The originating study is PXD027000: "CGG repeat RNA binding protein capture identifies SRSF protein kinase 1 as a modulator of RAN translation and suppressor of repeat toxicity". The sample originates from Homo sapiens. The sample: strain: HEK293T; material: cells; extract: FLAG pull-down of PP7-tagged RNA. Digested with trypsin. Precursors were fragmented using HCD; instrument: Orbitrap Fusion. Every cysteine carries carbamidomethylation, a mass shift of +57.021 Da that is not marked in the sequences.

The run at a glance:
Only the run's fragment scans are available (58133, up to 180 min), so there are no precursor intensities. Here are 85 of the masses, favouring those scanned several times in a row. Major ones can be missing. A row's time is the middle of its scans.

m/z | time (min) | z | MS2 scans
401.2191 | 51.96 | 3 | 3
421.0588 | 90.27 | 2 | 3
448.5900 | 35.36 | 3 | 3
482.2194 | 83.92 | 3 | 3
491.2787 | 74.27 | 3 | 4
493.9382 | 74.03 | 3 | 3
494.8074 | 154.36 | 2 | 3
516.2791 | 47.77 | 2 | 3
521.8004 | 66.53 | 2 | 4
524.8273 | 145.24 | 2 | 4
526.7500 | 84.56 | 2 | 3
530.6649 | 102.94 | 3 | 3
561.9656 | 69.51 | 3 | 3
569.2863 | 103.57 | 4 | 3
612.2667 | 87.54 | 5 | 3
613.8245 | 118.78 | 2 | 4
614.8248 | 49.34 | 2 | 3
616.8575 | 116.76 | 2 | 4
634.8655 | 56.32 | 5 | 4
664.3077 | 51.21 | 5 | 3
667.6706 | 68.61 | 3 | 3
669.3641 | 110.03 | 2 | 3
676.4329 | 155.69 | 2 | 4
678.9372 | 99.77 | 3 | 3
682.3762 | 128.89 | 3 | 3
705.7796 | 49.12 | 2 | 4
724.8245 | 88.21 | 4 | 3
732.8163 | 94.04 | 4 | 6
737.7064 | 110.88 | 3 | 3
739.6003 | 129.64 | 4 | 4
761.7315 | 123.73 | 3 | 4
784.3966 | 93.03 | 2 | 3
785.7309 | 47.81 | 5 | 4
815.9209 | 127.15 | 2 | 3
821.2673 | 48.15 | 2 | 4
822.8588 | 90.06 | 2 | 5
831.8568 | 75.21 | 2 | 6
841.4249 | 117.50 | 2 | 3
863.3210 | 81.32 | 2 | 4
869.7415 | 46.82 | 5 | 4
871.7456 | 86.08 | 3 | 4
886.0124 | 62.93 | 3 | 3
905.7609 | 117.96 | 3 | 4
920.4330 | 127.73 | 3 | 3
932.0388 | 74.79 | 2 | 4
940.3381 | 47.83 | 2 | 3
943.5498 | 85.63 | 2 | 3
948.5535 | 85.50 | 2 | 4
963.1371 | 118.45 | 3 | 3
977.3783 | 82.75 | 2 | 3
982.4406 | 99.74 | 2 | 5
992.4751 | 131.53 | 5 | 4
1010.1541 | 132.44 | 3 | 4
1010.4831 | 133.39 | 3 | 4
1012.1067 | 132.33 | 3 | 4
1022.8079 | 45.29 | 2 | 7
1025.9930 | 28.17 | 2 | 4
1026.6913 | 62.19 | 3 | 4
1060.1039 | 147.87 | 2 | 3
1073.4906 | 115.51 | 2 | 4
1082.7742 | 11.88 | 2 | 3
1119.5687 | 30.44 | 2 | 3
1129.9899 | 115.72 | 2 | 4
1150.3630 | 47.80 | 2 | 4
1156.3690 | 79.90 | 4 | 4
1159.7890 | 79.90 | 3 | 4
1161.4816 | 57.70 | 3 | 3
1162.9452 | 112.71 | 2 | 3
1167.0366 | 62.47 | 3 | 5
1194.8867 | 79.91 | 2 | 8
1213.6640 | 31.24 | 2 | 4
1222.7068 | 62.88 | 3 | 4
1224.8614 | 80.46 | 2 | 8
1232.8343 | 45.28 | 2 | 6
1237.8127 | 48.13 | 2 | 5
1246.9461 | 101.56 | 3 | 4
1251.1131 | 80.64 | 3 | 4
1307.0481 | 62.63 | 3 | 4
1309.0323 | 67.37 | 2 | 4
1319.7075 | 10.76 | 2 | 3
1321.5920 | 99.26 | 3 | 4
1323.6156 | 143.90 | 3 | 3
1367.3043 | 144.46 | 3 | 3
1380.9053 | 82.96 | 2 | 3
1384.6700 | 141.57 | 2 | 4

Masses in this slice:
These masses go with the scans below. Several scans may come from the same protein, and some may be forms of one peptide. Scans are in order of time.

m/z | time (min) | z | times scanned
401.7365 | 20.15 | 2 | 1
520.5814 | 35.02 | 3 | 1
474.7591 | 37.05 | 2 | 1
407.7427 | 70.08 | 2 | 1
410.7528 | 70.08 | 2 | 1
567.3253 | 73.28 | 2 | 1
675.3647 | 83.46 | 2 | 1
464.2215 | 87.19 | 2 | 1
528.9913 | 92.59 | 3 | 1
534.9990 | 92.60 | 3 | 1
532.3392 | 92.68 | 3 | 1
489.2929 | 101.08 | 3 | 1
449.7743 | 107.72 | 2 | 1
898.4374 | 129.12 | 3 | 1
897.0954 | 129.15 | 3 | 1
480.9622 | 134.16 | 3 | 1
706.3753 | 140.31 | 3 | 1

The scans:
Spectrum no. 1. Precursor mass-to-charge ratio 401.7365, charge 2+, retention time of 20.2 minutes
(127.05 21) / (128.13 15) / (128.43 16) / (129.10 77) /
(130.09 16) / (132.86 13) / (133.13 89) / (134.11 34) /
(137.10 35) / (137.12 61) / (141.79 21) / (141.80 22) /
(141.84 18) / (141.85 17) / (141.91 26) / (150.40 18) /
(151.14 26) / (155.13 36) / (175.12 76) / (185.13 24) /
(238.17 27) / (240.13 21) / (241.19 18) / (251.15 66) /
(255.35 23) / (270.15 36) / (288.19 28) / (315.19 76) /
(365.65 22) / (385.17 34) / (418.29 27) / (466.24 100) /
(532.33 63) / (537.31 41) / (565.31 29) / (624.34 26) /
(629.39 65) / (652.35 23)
Possible identities:
* R[Label:13C(6)]SSEVSK[Label:2H(4)] 0.95
Peaks accounted for:
m/z 133.13: y1-H2O
m/z 134.11: y1-NH3
m/z 151.14: y1
m/z 238.17: y2
m/z 466.24: b4
m/z 537.31: a5
m/z 565.31: b5
m/z 624.34: a6
m/z 652.35: b6

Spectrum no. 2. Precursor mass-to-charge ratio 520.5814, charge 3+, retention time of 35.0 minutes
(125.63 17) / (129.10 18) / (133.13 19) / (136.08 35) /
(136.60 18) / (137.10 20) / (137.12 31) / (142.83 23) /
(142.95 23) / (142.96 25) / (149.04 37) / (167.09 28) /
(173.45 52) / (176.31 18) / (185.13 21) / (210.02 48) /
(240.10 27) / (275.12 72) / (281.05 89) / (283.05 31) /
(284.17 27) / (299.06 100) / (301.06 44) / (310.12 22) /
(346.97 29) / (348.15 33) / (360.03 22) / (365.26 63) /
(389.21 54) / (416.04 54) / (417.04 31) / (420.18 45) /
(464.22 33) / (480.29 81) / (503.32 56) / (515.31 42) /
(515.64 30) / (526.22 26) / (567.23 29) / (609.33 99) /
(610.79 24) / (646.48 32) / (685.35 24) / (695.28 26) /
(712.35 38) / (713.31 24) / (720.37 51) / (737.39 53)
Possible identities:
* HHYEQQQEDLAR[Label:13C(6)] 0.99
Peaks accounted for:
m/z 136.08: Y immonium
m/z 275.12: b2
m/z 348.15: b5++
m/z 365.26: y3
m/z 420.18: b3-H2O
m/z 480.29: y4
m/z 567.23: b4
m/z 609.33: y5
m/z 695.28: b5
m/z 720.37: y6-NH3
m/z 737.39: y6

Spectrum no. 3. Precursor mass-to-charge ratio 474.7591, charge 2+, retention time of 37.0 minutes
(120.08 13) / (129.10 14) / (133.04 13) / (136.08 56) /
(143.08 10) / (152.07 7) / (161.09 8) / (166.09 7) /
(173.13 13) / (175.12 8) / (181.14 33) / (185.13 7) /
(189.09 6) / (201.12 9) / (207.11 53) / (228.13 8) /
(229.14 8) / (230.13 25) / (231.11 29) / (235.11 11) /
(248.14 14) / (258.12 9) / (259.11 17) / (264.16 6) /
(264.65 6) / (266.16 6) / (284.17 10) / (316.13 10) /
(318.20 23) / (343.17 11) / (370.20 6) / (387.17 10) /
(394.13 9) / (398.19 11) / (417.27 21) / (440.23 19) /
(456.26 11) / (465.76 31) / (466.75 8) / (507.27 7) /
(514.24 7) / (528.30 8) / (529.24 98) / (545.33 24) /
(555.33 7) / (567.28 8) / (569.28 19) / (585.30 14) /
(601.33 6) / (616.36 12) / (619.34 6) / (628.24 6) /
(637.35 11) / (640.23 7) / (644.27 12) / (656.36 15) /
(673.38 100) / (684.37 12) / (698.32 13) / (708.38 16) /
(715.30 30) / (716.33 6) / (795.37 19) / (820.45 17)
Possible identities:
* QFGAQVHR[Label:13C(6)] 0.99
Peaks accounted for:
m/z 120.08: F immonium
m/z 181.14: y1
m/z 248.14: a2
m/z 258.12: b2-H2O
m/z 259.11: b2-NH3
m/z 264.65: y4-NH3++
m/z 316.13: b3-NH3
m/z 318.20: y2
m/z 387.17: b4-NH3
m/z 417.27: y3
m/z 465.76: p-H2O++
m/z 514.24: b5-H2O
m/z 545.33: y4
m/z 616.36: y5
m/z 656.36: y6-NH3
m/z 673.38: y6
m/z 820.45: y7

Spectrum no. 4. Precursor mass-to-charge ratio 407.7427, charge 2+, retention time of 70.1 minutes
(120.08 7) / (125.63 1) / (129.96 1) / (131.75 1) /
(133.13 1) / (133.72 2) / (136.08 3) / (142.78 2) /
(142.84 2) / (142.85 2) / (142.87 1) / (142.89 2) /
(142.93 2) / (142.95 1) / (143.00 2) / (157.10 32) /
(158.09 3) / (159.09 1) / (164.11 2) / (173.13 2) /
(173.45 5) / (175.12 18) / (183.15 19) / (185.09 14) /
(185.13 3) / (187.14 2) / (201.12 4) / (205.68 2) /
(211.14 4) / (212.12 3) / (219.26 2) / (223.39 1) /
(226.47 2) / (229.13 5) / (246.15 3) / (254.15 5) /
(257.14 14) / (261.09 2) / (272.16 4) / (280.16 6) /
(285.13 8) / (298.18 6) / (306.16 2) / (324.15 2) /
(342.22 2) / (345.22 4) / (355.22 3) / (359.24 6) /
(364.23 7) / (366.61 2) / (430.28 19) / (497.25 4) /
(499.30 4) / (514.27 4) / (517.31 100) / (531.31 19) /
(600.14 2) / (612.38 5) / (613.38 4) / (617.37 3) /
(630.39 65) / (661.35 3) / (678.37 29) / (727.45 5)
Possible identities:
* SPLSALAR 0.99
Peaks accounted for:
m/z 157.10: a2
m/z 158.09: y1-NH3
m/z 173.13: int. LS-CO
m/z 175.12: y1
m/z 183.15: int. PL-CO
m/z 185.09: b2
m/z 185.13: int. AL
m/z 201.12: int. LS
m/z 211.14: int. PL
m/z 229.13: y2-NH3
m/z 246.15: y2
m/z 254.15: int. LSA-H2O
m/z 272.16: int. LSA
m/z 280.16: b3-H2O
m/z 298.18: b3
m/z 342.22: y3-NH3
m/z 355.22: y7-H2O++
m/z 359.24: y3
m/z 364.23: y7++
m/z 430.28: y4
m/z 499.30: y5-H2O
m/z 517.31: y5
m/z 612.38: y6-H2O
m/z 630.39: y6
m/z 727.45: y7

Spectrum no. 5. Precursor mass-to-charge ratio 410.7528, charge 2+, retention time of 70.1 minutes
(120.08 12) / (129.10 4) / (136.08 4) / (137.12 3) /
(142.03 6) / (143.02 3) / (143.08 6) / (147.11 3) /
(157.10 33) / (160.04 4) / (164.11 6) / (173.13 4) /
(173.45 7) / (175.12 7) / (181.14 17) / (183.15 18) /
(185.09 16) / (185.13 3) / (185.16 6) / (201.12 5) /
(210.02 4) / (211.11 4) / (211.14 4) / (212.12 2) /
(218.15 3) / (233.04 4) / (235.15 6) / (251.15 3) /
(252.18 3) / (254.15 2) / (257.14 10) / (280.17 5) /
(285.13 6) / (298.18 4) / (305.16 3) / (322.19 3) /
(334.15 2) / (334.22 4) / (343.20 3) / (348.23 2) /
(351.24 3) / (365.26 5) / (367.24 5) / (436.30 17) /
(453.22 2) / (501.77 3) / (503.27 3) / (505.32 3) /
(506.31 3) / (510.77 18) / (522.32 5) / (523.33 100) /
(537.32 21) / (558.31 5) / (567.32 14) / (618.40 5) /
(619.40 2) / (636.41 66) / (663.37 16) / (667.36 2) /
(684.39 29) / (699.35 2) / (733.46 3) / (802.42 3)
Against scan 4, the neutral mass is about 6.02 Da heavier. Recurring here: that scan's b2 and b3. Moved by the same mass: that scan's y1 to 181.14, y2 to 252.18, y3 to 365.26, y4 to 436.30, y5 to 523.33.
Possible identities:
* SPLSALAR[Label:13C(6)] 0.99
Peaks accounted for:
m/z 157.10: a2
m/z 164.11: y1-NH3
m/z 173.13: int. LS-CO
m/z 181.14: y1
m/z 183.15: int. PL-CO
m/z 185.09: b2
m/z 185.13: int. AL
m/z 201.12: int. LS
m/z 211.14: int. PL
m/z 235.15: y2-NH3
m/z 252.18: y2
m/z 280.17: b3-H2O
m/z 298.18: b3
m/z 343.20: int. SALA
m/z 348.23: y3-NH3
m/z 365.26: y3
m/z 367.24: y7++
m/z 436.30: y4
m/z 505.32: y5-H2O
m/z 506.31: y5-NH3
m/z 523.33: y5
m/z 618.40: y6-H2O
m/z 636.41: y6
m/z 733.46: y7

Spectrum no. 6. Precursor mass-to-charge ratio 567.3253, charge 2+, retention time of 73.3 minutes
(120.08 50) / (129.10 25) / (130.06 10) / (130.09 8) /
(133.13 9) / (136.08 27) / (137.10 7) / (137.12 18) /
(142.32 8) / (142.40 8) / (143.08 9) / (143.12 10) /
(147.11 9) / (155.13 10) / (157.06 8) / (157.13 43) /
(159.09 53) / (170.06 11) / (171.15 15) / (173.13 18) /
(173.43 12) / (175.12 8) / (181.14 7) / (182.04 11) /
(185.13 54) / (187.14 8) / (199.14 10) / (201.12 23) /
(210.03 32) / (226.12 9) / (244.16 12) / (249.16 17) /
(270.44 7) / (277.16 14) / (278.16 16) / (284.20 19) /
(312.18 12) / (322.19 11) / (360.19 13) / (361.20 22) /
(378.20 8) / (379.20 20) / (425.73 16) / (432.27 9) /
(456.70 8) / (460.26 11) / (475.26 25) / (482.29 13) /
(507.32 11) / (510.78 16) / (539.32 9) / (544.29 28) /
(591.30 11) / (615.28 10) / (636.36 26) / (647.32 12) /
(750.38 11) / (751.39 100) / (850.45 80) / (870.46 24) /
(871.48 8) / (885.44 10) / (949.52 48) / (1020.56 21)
Possible identities:
* LAVVDEWR[Label:13C(6)15N(4)]K[Label:13C(6)15N(2)] 0.99
Peaks accounted for:
m/z 137.12: y1-H2O
m/z 155.13: y1
m/z 157.13: a2
m/z 159.09: W immonium
m/z 171.15: int. VV-CO
m/z 185.13: b2
m/z 199.14: int. VV
m/z 284.20: b3
m/z 425.73: y6++
m/z 475.26: y7++
m/z 507.32: y3
m/z 510.78: y8++
m/z 636.36: y4
m/z 751.39: y5
m/z 850.45: y6
m/z 949.52: y7
m/z 1020.56: y8

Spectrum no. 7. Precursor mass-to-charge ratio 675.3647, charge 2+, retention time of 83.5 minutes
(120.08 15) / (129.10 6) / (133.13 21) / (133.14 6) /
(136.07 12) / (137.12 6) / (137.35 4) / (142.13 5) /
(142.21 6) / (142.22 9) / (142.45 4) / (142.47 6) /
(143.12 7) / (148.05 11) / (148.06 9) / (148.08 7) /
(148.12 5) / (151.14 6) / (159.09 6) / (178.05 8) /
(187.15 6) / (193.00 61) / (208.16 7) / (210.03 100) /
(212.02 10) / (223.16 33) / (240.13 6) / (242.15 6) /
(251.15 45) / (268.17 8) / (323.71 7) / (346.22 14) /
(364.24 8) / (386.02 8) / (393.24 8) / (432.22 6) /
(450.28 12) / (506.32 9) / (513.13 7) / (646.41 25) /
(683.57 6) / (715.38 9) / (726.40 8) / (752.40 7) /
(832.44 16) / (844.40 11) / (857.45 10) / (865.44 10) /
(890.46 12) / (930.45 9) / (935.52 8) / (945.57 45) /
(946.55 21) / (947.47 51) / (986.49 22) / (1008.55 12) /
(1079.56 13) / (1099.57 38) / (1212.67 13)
Possible identities:
* HLIEMGYLQGGK[Label:2H(4)] 0.99
Peaks accounted for:
m/z 133.13: y1-H2O
m/z 136.07: Y immonium
m/z 151.14: y1
m/z 208.16: y2
m/z 223.16: a2
m/z 251.15: b2
m/z 346.22: b3-H2O
m/z 364.24: b3
m/z 393.24: y4
m/z 506.32: y5
m/z 844.40: b7
m/z 857.45: y8
m/z 986.49: y9
m/z 1099.57: y10

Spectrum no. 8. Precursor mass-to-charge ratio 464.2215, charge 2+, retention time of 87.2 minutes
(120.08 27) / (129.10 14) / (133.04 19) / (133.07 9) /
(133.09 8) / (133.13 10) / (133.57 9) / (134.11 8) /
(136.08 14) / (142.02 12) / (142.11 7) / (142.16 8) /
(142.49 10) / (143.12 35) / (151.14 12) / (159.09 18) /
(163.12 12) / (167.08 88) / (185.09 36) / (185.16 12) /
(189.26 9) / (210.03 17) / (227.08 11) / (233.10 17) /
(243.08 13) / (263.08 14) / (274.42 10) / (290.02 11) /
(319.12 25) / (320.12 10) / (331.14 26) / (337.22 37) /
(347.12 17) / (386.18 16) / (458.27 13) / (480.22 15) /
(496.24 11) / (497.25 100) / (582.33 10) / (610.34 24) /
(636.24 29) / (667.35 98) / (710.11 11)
Possible identities:
* EMGLCWK[Label:2H(4)] 0.99
Peaks accounted for:
m/z 133.04: C(cam) immonium
m/z 133.13: y1-H2O
m/z 134.11: y1-NH3
m/z 151.14: y1
m/z 159.09: W immonium
m/z 233.10: a2
m/z 243.08: b2-H2O
m/z 331.14: int. GLC
m/z 337.22: y2
m/z 480.22: y3-NH3
m/z 497.25: y3
m/z 610.34: y4
m/z 667.35: y5

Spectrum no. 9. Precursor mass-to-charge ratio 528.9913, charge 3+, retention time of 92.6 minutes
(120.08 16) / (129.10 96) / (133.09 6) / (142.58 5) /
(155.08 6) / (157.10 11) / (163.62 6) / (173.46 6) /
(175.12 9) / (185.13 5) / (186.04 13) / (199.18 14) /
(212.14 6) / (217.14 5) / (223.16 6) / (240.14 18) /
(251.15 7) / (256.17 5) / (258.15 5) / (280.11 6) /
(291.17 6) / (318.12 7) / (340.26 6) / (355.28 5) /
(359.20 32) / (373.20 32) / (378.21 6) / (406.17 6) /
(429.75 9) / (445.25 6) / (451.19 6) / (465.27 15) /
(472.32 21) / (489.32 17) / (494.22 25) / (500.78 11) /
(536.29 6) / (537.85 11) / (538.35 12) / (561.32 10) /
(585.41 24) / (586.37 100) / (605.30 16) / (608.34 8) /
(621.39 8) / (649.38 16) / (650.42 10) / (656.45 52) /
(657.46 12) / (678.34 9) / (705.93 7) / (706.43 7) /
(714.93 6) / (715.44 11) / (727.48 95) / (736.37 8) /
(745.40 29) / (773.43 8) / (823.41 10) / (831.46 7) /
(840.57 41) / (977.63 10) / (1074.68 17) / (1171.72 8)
Possible identities:
* GVEKPPHLAALILAR 0.99
Peaks accounted for:
m/z 129.10: a2
m/z 157.10: b2
m/z 175.12: y1
m/z 185.13: int. LA
m/z 223.16: int. HL-CO
m/z 251.15: int. HL
m/z 256.17: int. LAA
m/z 258.15: a3
m/z 340.26: int. LIL
m/z 373.20: b7++
m/z 429.75: b8++
m/z 445.25: int. PPHL
m/z 465.27: b9++
m/z 472.32: y4
m/z 489.32: y9++
m/z 500.78: b10++
m/z 537.85: y10++
m/z 538.35: y10++ M+1
m/z 585.41: y5
m/z 586.37: y11++
m/z 608.34: b6
m/z 650.42: y12++
m/z 656.45: y6
m/z 705.93: b14++
m/z 706.43: y13-NH3++
m/z 714.93: y13++
m/z 727.48: y7
m/z 745.40: b7
m/z 840.57: y8
m/z 977.63: y9
m/z 1074.68: y10
m/z 1171.72: y11

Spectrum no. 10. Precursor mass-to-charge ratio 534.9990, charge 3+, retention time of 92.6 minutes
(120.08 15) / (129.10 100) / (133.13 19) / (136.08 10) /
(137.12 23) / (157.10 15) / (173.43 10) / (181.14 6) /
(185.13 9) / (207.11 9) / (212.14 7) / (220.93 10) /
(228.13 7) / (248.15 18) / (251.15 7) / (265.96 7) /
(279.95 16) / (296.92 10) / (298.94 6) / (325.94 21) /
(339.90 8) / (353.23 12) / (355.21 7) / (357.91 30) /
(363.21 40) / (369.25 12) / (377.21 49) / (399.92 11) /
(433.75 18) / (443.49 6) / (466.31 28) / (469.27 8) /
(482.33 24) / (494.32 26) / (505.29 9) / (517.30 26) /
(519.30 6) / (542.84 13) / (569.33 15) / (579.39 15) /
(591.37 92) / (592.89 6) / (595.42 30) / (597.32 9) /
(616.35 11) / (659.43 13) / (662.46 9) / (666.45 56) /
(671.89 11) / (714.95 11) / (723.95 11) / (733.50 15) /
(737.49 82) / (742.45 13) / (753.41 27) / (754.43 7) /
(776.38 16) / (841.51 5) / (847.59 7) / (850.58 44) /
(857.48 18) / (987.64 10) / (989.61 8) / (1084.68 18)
Compared with scan 9, this peptide measures about 18.02 Da heavier. Shared peaks include that scan's b2. Shifted by that mass, divided by the ion's charge: scan 9's y12++ to 659.43, y13++ to 723.95.
Possible identities:
* GVEK[Label:13C(6)15N(2)]PPHLAALILAR[Label:13C(6)15N(4)] 0.99
Peaks accounted for:
m/z 129.10: a2
m/z 157.10: b2
m/z 185.13: y1
m/z 251.15: b5-H2O++
m/z 363.21: int. EK[Label:13C(6)15N(2)]P
m/z 369.25: y3
m/z 377.21: b7++
m/z 433.75: b8++
m/z 469.27: b9++
m/z 482.33: y4
m/z 494.32: y9++
m/z 519.30: b5
m/z 542.84: y10++
m/z 591.37: y11++
m/z 595.42: y5
m/z 616.35: b6
m/z 659.43: y12++
m/z 666.45: y6
m/z 714.95: y13-H2O++
m/z 723.95: y13++
m/z 737.49: y7
m/z 753.41: b7
m/z 850.58: y8
m/z 987.64: y9
m/z 1084.68: y10

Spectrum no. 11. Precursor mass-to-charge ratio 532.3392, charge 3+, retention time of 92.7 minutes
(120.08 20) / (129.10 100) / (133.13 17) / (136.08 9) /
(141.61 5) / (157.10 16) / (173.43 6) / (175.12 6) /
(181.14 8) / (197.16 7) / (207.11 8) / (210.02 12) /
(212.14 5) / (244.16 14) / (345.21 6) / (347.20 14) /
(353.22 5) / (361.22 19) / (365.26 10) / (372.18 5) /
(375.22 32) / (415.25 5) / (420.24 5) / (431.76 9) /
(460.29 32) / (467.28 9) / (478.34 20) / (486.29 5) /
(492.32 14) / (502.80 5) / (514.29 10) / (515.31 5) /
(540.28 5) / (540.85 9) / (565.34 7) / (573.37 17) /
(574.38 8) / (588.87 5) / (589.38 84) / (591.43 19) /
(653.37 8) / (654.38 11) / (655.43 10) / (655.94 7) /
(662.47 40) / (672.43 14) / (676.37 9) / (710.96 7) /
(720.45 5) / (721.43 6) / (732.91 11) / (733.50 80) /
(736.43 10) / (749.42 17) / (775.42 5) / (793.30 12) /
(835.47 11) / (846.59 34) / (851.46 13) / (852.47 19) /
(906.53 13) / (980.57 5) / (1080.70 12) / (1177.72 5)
Possible identities:
* GVEK[Label:2H(4)]PPHLAALILAR[Label:13C(6)] 0.99
Peaks accounted for:
m/z 129.10: a2
m/z 157.10: b2
m/z 181.14: y1
m/z 365.26: y3
m/z 375.22: b7++
m/z 431.76: b8++
m/z 467.28: b9++
m/z 478.34: y4
m/z 492.32: y9++
m/z 502.80: b10++
m/z 515.31: b5
m/z 540.85: y10++
m/z 589.38: y11++
m/z 591.43: y5
m/z 655.43: y12++
m/z 662.47: y6
m/z 672.43: b13++
m/z 710.96: y13-H2O++
m/z 721.43: a7
m/z 733.50: y7
m/z 749.42: b7
m/z 846.59: y8
m/z 1080.70: y10

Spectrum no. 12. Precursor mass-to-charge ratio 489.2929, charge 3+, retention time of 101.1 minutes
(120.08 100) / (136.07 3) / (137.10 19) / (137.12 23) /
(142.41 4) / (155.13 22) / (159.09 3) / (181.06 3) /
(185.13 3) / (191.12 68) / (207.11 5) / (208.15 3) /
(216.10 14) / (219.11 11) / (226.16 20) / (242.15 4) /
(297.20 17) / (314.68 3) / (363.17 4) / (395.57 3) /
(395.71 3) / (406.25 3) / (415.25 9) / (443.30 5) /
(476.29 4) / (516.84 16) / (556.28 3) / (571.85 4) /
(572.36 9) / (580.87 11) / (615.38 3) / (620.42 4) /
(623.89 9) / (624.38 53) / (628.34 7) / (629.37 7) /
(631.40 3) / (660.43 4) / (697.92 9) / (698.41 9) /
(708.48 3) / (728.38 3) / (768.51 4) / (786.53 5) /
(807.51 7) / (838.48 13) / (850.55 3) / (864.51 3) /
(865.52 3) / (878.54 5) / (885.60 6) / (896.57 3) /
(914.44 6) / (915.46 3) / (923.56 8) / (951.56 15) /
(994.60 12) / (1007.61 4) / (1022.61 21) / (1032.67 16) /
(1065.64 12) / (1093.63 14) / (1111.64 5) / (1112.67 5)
Possible identities:
* AFSQFVR[Label:13C(6)15N(4)]PLIAAK[Label:13C(6)15N(2)] 0.99
Peaks accounted for:
m/z 120.08: F immonium
m/z 137.12: y1-H2O
m/z 155.13: y1
m/z 185.13: int. IA
m/z 191.12: a2
m/z 208.15: y2-H2O
m/z 216.10: int. SQ
m/z 219.11: b2
m/z 226.16: y2
m/z 297.20: y3
m/z 363.17: int. FSQ
m/z 443.30: y8++
m/z 516.84: y9++
m/z 572.36: y10-NH3++
m/z 580.87: y10++
m/z 620.42: y6
m/z 624.38: y11++
m/z 786.53: y7
m/z 885.60: y8
m/z 1032.67: y9

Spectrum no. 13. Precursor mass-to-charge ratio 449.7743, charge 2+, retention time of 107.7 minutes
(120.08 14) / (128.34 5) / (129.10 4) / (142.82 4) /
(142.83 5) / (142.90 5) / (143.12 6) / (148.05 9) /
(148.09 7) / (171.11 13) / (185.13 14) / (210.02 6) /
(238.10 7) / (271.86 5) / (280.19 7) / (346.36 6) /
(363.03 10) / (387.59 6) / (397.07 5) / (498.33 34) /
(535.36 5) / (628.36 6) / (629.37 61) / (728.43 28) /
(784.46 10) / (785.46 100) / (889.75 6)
Possible identities:
* IGVMSLIR[Label:13C(6)15N(4)] 0.99
Peaks accounted for:
m/z 143.12: a2
m/z 171.11: b2
m/z 185.13: y1
m/z 498.33: y4
m/z 629.37: y5
m/z 728.43: y6
m/z 785.46: y7

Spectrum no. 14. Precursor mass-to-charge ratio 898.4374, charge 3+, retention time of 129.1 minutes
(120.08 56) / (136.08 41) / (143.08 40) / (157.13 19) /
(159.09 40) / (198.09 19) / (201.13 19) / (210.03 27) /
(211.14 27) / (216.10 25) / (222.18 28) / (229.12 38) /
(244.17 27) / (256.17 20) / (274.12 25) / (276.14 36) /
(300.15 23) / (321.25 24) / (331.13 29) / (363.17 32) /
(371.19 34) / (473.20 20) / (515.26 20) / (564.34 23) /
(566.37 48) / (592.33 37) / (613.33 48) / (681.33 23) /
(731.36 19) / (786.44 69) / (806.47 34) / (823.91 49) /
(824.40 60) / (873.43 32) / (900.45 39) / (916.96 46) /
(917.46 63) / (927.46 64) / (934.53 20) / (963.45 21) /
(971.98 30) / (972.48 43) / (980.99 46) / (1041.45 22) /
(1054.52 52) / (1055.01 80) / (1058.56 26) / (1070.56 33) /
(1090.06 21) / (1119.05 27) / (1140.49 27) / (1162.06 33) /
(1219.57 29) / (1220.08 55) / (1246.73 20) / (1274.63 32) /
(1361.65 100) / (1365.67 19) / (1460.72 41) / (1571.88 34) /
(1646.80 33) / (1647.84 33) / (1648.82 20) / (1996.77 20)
Possible identities:
* AALDSGAFQSVWVSTDHDEIENVAK[Label:2H(4)] 0.99
Peaks accounted for:
m/z 120.08: F immonium
m/z 143.08: b2
m/z 159.09: W immonium
m/z 198.09: int. QS-H2O
m/z 201.13: int. LD-CO
m/z 216.10: int. QS
m/z 222.18: y2
m/z 229.12: int. LD
m/z 256.17: b3
m/z 276.14: int. FQ
m/z 300.15: int. ALD
m/z 321.25: y3
m/z 331.13: int. DSGA
m/z 363.17: int. FQS
m/z 371.19: b4
m/z 564.34: y5
m/z 681.33: y12++
m/z 806.47: y7
m/z 823.91: y14++
m/z 824.40: y14++ M+1
m/z 873.43: y15++
m/z 916.96: y16++
m/z 917.46: y16++ M+1
m/z 971.98: y17-H2O++
m/z 972.48: y17-NH3++
m/z 980.99: y17++
m/z 1054.52: y18++
m/z 1058.56: y9
m/z 1162.06: y21++
m/z 1219.57: y22++
m/z 1220.08: y22++ M+1
m/z 1274.63: y11
m/z 1361.65: y12
m/z 1460.72: y13
m/z 1646.80: y14

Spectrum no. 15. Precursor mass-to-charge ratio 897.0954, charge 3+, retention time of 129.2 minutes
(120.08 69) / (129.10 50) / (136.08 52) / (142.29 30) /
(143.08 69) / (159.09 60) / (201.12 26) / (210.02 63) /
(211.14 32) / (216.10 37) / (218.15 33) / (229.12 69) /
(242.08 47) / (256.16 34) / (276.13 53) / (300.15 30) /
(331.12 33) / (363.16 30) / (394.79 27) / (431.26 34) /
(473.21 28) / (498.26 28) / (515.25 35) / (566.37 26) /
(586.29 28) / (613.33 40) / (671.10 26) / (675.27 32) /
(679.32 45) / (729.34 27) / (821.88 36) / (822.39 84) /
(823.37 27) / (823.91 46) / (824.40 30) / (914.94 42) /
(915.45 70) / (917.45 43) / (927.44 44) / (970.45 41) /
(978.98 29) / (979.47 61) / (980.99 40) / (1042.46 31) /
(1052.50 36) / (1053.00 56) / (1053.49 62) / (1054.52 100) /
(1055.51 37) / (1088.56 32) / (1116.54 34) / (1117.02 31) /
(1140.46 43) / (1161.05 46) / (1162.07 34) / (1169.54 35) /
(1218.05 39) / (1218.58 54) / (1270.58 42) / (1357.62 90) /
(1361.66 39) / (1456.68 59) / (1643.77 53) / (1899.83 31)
Against scan 14, this peptide measures about 4.03 Da lighter. Recurring here: that scan's b2 and b3. Moved by the same mass, divided by the ion's charge: that scan's y2 to 218.15, y9 to 1054.52, y11 to 1270.58, y12 to 1357.62, y12++ to 679.32.
Possible identities:
* AALDSGAFQSVWVSTDHDEIENVAK 0.99
Peaks accounted for:
m/z 120.08: F immonium
m/z 129.10: y1-H2O
m/z 143.08: b2
m/z 159.09: W immonium
m/z 201.12: y2-NH3
m/z 216.10: int. SGA
m/z 218.15: y2
m/z 256.16: b3
m/z 276.13: int. GAF
m/z 300.15: int. ALD
m/z 331.12: int. DSGA
m/z 363.16: int. FQS
m/z 431.26: y4
m/z 515.25: b6
m/z 586.29: b7
m/z 679.32: y12++
m/z 821.88: y14++
m/z 914.94: y16++
m/z 915.45: y16++ M+1
m/z 917.45: y8
m/z 970.45: y17-NH3++
m/z 978.98: y17++
m/z 1052.50: y18++
m/z 1053.00: y18++ M+1
m/z 1054.52: y9
m/z 1116.54: y20++
m/z 1169.54: y10
m/z 1270.58: y11
m/z 1357.62: y12
m/z 1456.68: y13

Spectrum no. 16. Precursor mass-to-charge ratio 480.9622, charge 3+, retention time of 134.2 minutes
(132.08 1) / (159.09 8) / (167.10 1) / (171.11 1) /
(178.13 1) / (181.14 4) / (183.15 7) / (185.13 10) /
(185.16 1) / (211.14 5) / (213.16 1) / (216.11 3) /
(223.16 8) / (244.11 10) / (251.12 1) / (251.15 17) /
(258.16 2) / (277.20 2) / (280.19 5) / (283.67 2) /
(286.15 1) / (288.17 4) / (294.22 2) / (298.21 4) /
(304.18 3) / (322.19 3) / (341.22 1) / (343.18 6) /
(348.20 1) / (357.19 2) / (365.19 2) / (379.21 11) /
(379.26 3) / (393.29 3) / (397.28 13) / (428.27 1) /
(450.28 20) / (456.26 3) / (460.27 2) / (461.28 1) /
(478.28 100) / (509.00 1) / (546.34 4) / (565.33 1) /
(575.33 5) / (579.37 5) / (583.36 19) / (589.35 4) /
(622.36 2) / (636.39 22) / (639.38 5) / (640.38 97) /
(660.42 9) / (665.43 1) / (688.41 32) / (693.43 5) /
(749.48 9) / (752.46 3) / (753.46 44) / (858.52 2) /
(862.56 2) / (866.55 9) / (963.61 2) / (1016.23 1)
Possible identities:
* HLAGVPLIGWVLR[Label:13C(6)15N(4)] 0.99
Peaks accounted for:
m/z 159.09: W immonium
m/z 171.11: int. IG
m/z 183.15: int. PL-CO
m/z 185.13: y1
m/z 185.16: int. VL-CO
m/z 211.14: int. PL
m/z 213.16: int. VL
m/z 216.11: int. GW-CO
m/z 223.16: a2
m/z 244.11: int. GW
m/z 251.15: b2
m/z 258.16: int. WV-CO
m/z 283.67: y4-NH3++
m/z 286.15: int. WV
m/z 288.17: b6++
m/z 298.21: y2
m/z 304.18: b3-H2O
m/z 322.19: b3
m/z 341.22: int. LAGV
m/z 343.18: int. GWV
m/z 357.19: int. IGW
m/z 379.21: b4
m/z 397.28: y3
m/z 450.28: a5
m/z 456.26: int. IGWV
m/z 460.27: b5-H2O
m/z 478.28: b5
m/z 575.33: b6
m/z 583.36: y4
m/z 640.38: y5
m/z 660.42: a7
m/z 688.41: b7
m/z 753.46: y6
m/z 858.52: b9
m/z 866.55: y7
m/z 963.61: y8

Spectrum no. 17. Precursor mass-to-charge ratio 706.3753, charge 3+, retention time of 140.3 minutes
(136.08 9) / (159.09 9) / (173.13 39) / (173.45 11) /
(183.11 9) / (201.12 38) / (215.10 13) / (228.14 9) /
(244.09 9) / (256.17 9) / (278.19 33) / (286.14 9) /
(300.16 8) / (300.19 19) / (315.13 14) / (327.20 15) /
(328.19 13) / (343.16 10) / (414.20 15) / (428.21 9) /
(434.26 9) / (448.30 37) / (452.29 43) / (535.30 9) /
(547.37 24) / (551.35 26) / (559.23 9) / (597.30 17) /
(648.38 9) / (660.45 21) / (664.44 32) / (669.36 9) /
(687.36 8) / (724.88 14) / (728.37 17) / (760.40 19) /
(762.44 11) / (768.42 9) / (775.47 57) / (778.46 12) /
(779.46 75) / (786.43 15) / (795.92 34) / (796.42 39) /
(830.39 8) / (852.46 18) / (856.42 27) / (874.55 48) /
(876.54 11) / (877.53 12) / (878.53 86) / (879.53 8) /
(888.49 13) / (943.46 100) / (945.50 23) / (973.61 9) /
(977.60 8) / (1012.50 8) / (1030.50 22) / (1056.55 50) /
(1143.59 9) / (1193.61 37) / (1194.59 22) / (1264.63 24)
Possible identities:
* GAVDALAAALAHISGASSFEPR[Label:13C(6)] 0.99
Peaks accounted for:
m/z 228.14: b3
m/z 256.17: int. ALA
m/z 278.19: y2
m/z 286.14: int. AVD
m/z 300.16: int. DAL
m/z 327.20: int. ALAA
m/z 343.16: b4
m/z 414.20: b5
m/z 597.30: y11++
m/z 669.36: b8
m/z 687.36: y21+++
m/z 724.88: y14++
m/z 728.37: y6
m/z 760.40: y15++
m/z 795.92: y16++
m/z 796.42: y16++ M+1
m/z 852.46: y17++
m/z 856.42: y8
m/z 943.46: y9
m/z 945.50: y19++
m/z 1056.55: y10
m/z 1193.61: y11
m/z 1264.63: y12

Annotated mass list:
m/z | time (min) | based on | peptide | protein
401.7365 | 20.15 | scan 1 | R[Label:13C(6)]SSEVSK[Label:2H(4)] | CMAS
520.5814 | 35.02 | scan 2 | HHYEQQQEDLAR[Label:13C(6)] | CHD4 (or a close relative)
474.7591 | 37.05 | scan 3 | QFGAQVHR[Label:13C(6)] | CMAS
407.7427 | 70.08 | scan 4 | SPLSALAR | MYBBP1A
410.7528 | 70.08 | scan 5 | SPLSALAR[Label:13C(6)] | MYBBP1A
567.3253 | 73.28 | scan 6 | LAVVDEWR[Label:13C(6)15N(4)]K[Label:13C(6)15N(2)] | CMAS
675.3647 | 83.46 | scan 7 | HLIEMGYLQGGK[Label:2H(4)] | CMAS
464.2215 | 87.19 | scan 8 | EMGLCWK[Label:2H(4)] | CMAS
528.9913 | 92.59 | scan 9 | GVEKPPHLAALILAR | CMAS
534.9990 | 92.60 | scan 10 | GVEK[Label:13C(6)15N(2)]PPHLAALILAR[Label:13C(6)15N(4)] | CMAS
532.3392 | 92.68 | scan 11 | GVEK[Label:2H(4)]PPHLAALILAR[Label:13C(6)] | CMAS
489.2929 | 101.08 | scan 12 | AFSQFVR[Label:13C(6)15N(4)]PLIAAK[Label:13C(6)15N(2)] | CHD4
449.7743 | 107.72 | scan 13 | IGVMSLIR[Label:13C(6)15N(4)] | CHD4
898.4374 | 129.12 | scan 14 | AALDSGAFQSVWVSTDHDEIENVAK[Label:2H(4)] | CMAS
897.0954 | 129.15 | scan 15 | AALDSGAFQSVWVSTDHDEIENVAK | CMAS
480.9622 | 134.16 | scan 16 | HLAGVPLIGWVLR[Label:13C(6)15N(4)] | CMAS
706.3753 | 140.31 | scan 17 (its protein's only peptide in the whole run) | GAVDALAAALAHISGASSFEPR[Label:13C(6)] | DDX50 (rests on one peptide)

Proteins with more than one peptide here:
- Scans 1, 3, 6, 7, 8, 9, 10, 11, 14, 15 and 16: 8 peptides of N-acylneuraminate cytidylyltransferase (CMAS, Q8NFW8). These scans cover residues 38-52, 65-117, 223-234 and 351-366 of its 434 residues.
- Scans 2, 12 and 13: 3 peptides of Chromodomain-helicase-DNA-binding protein 4 (CHD4, Q14839). These scans cover residues 180-192, 1320-1331 and 1496-1503 of its 1912 residues. 1 of the peptides could also come from a close relative.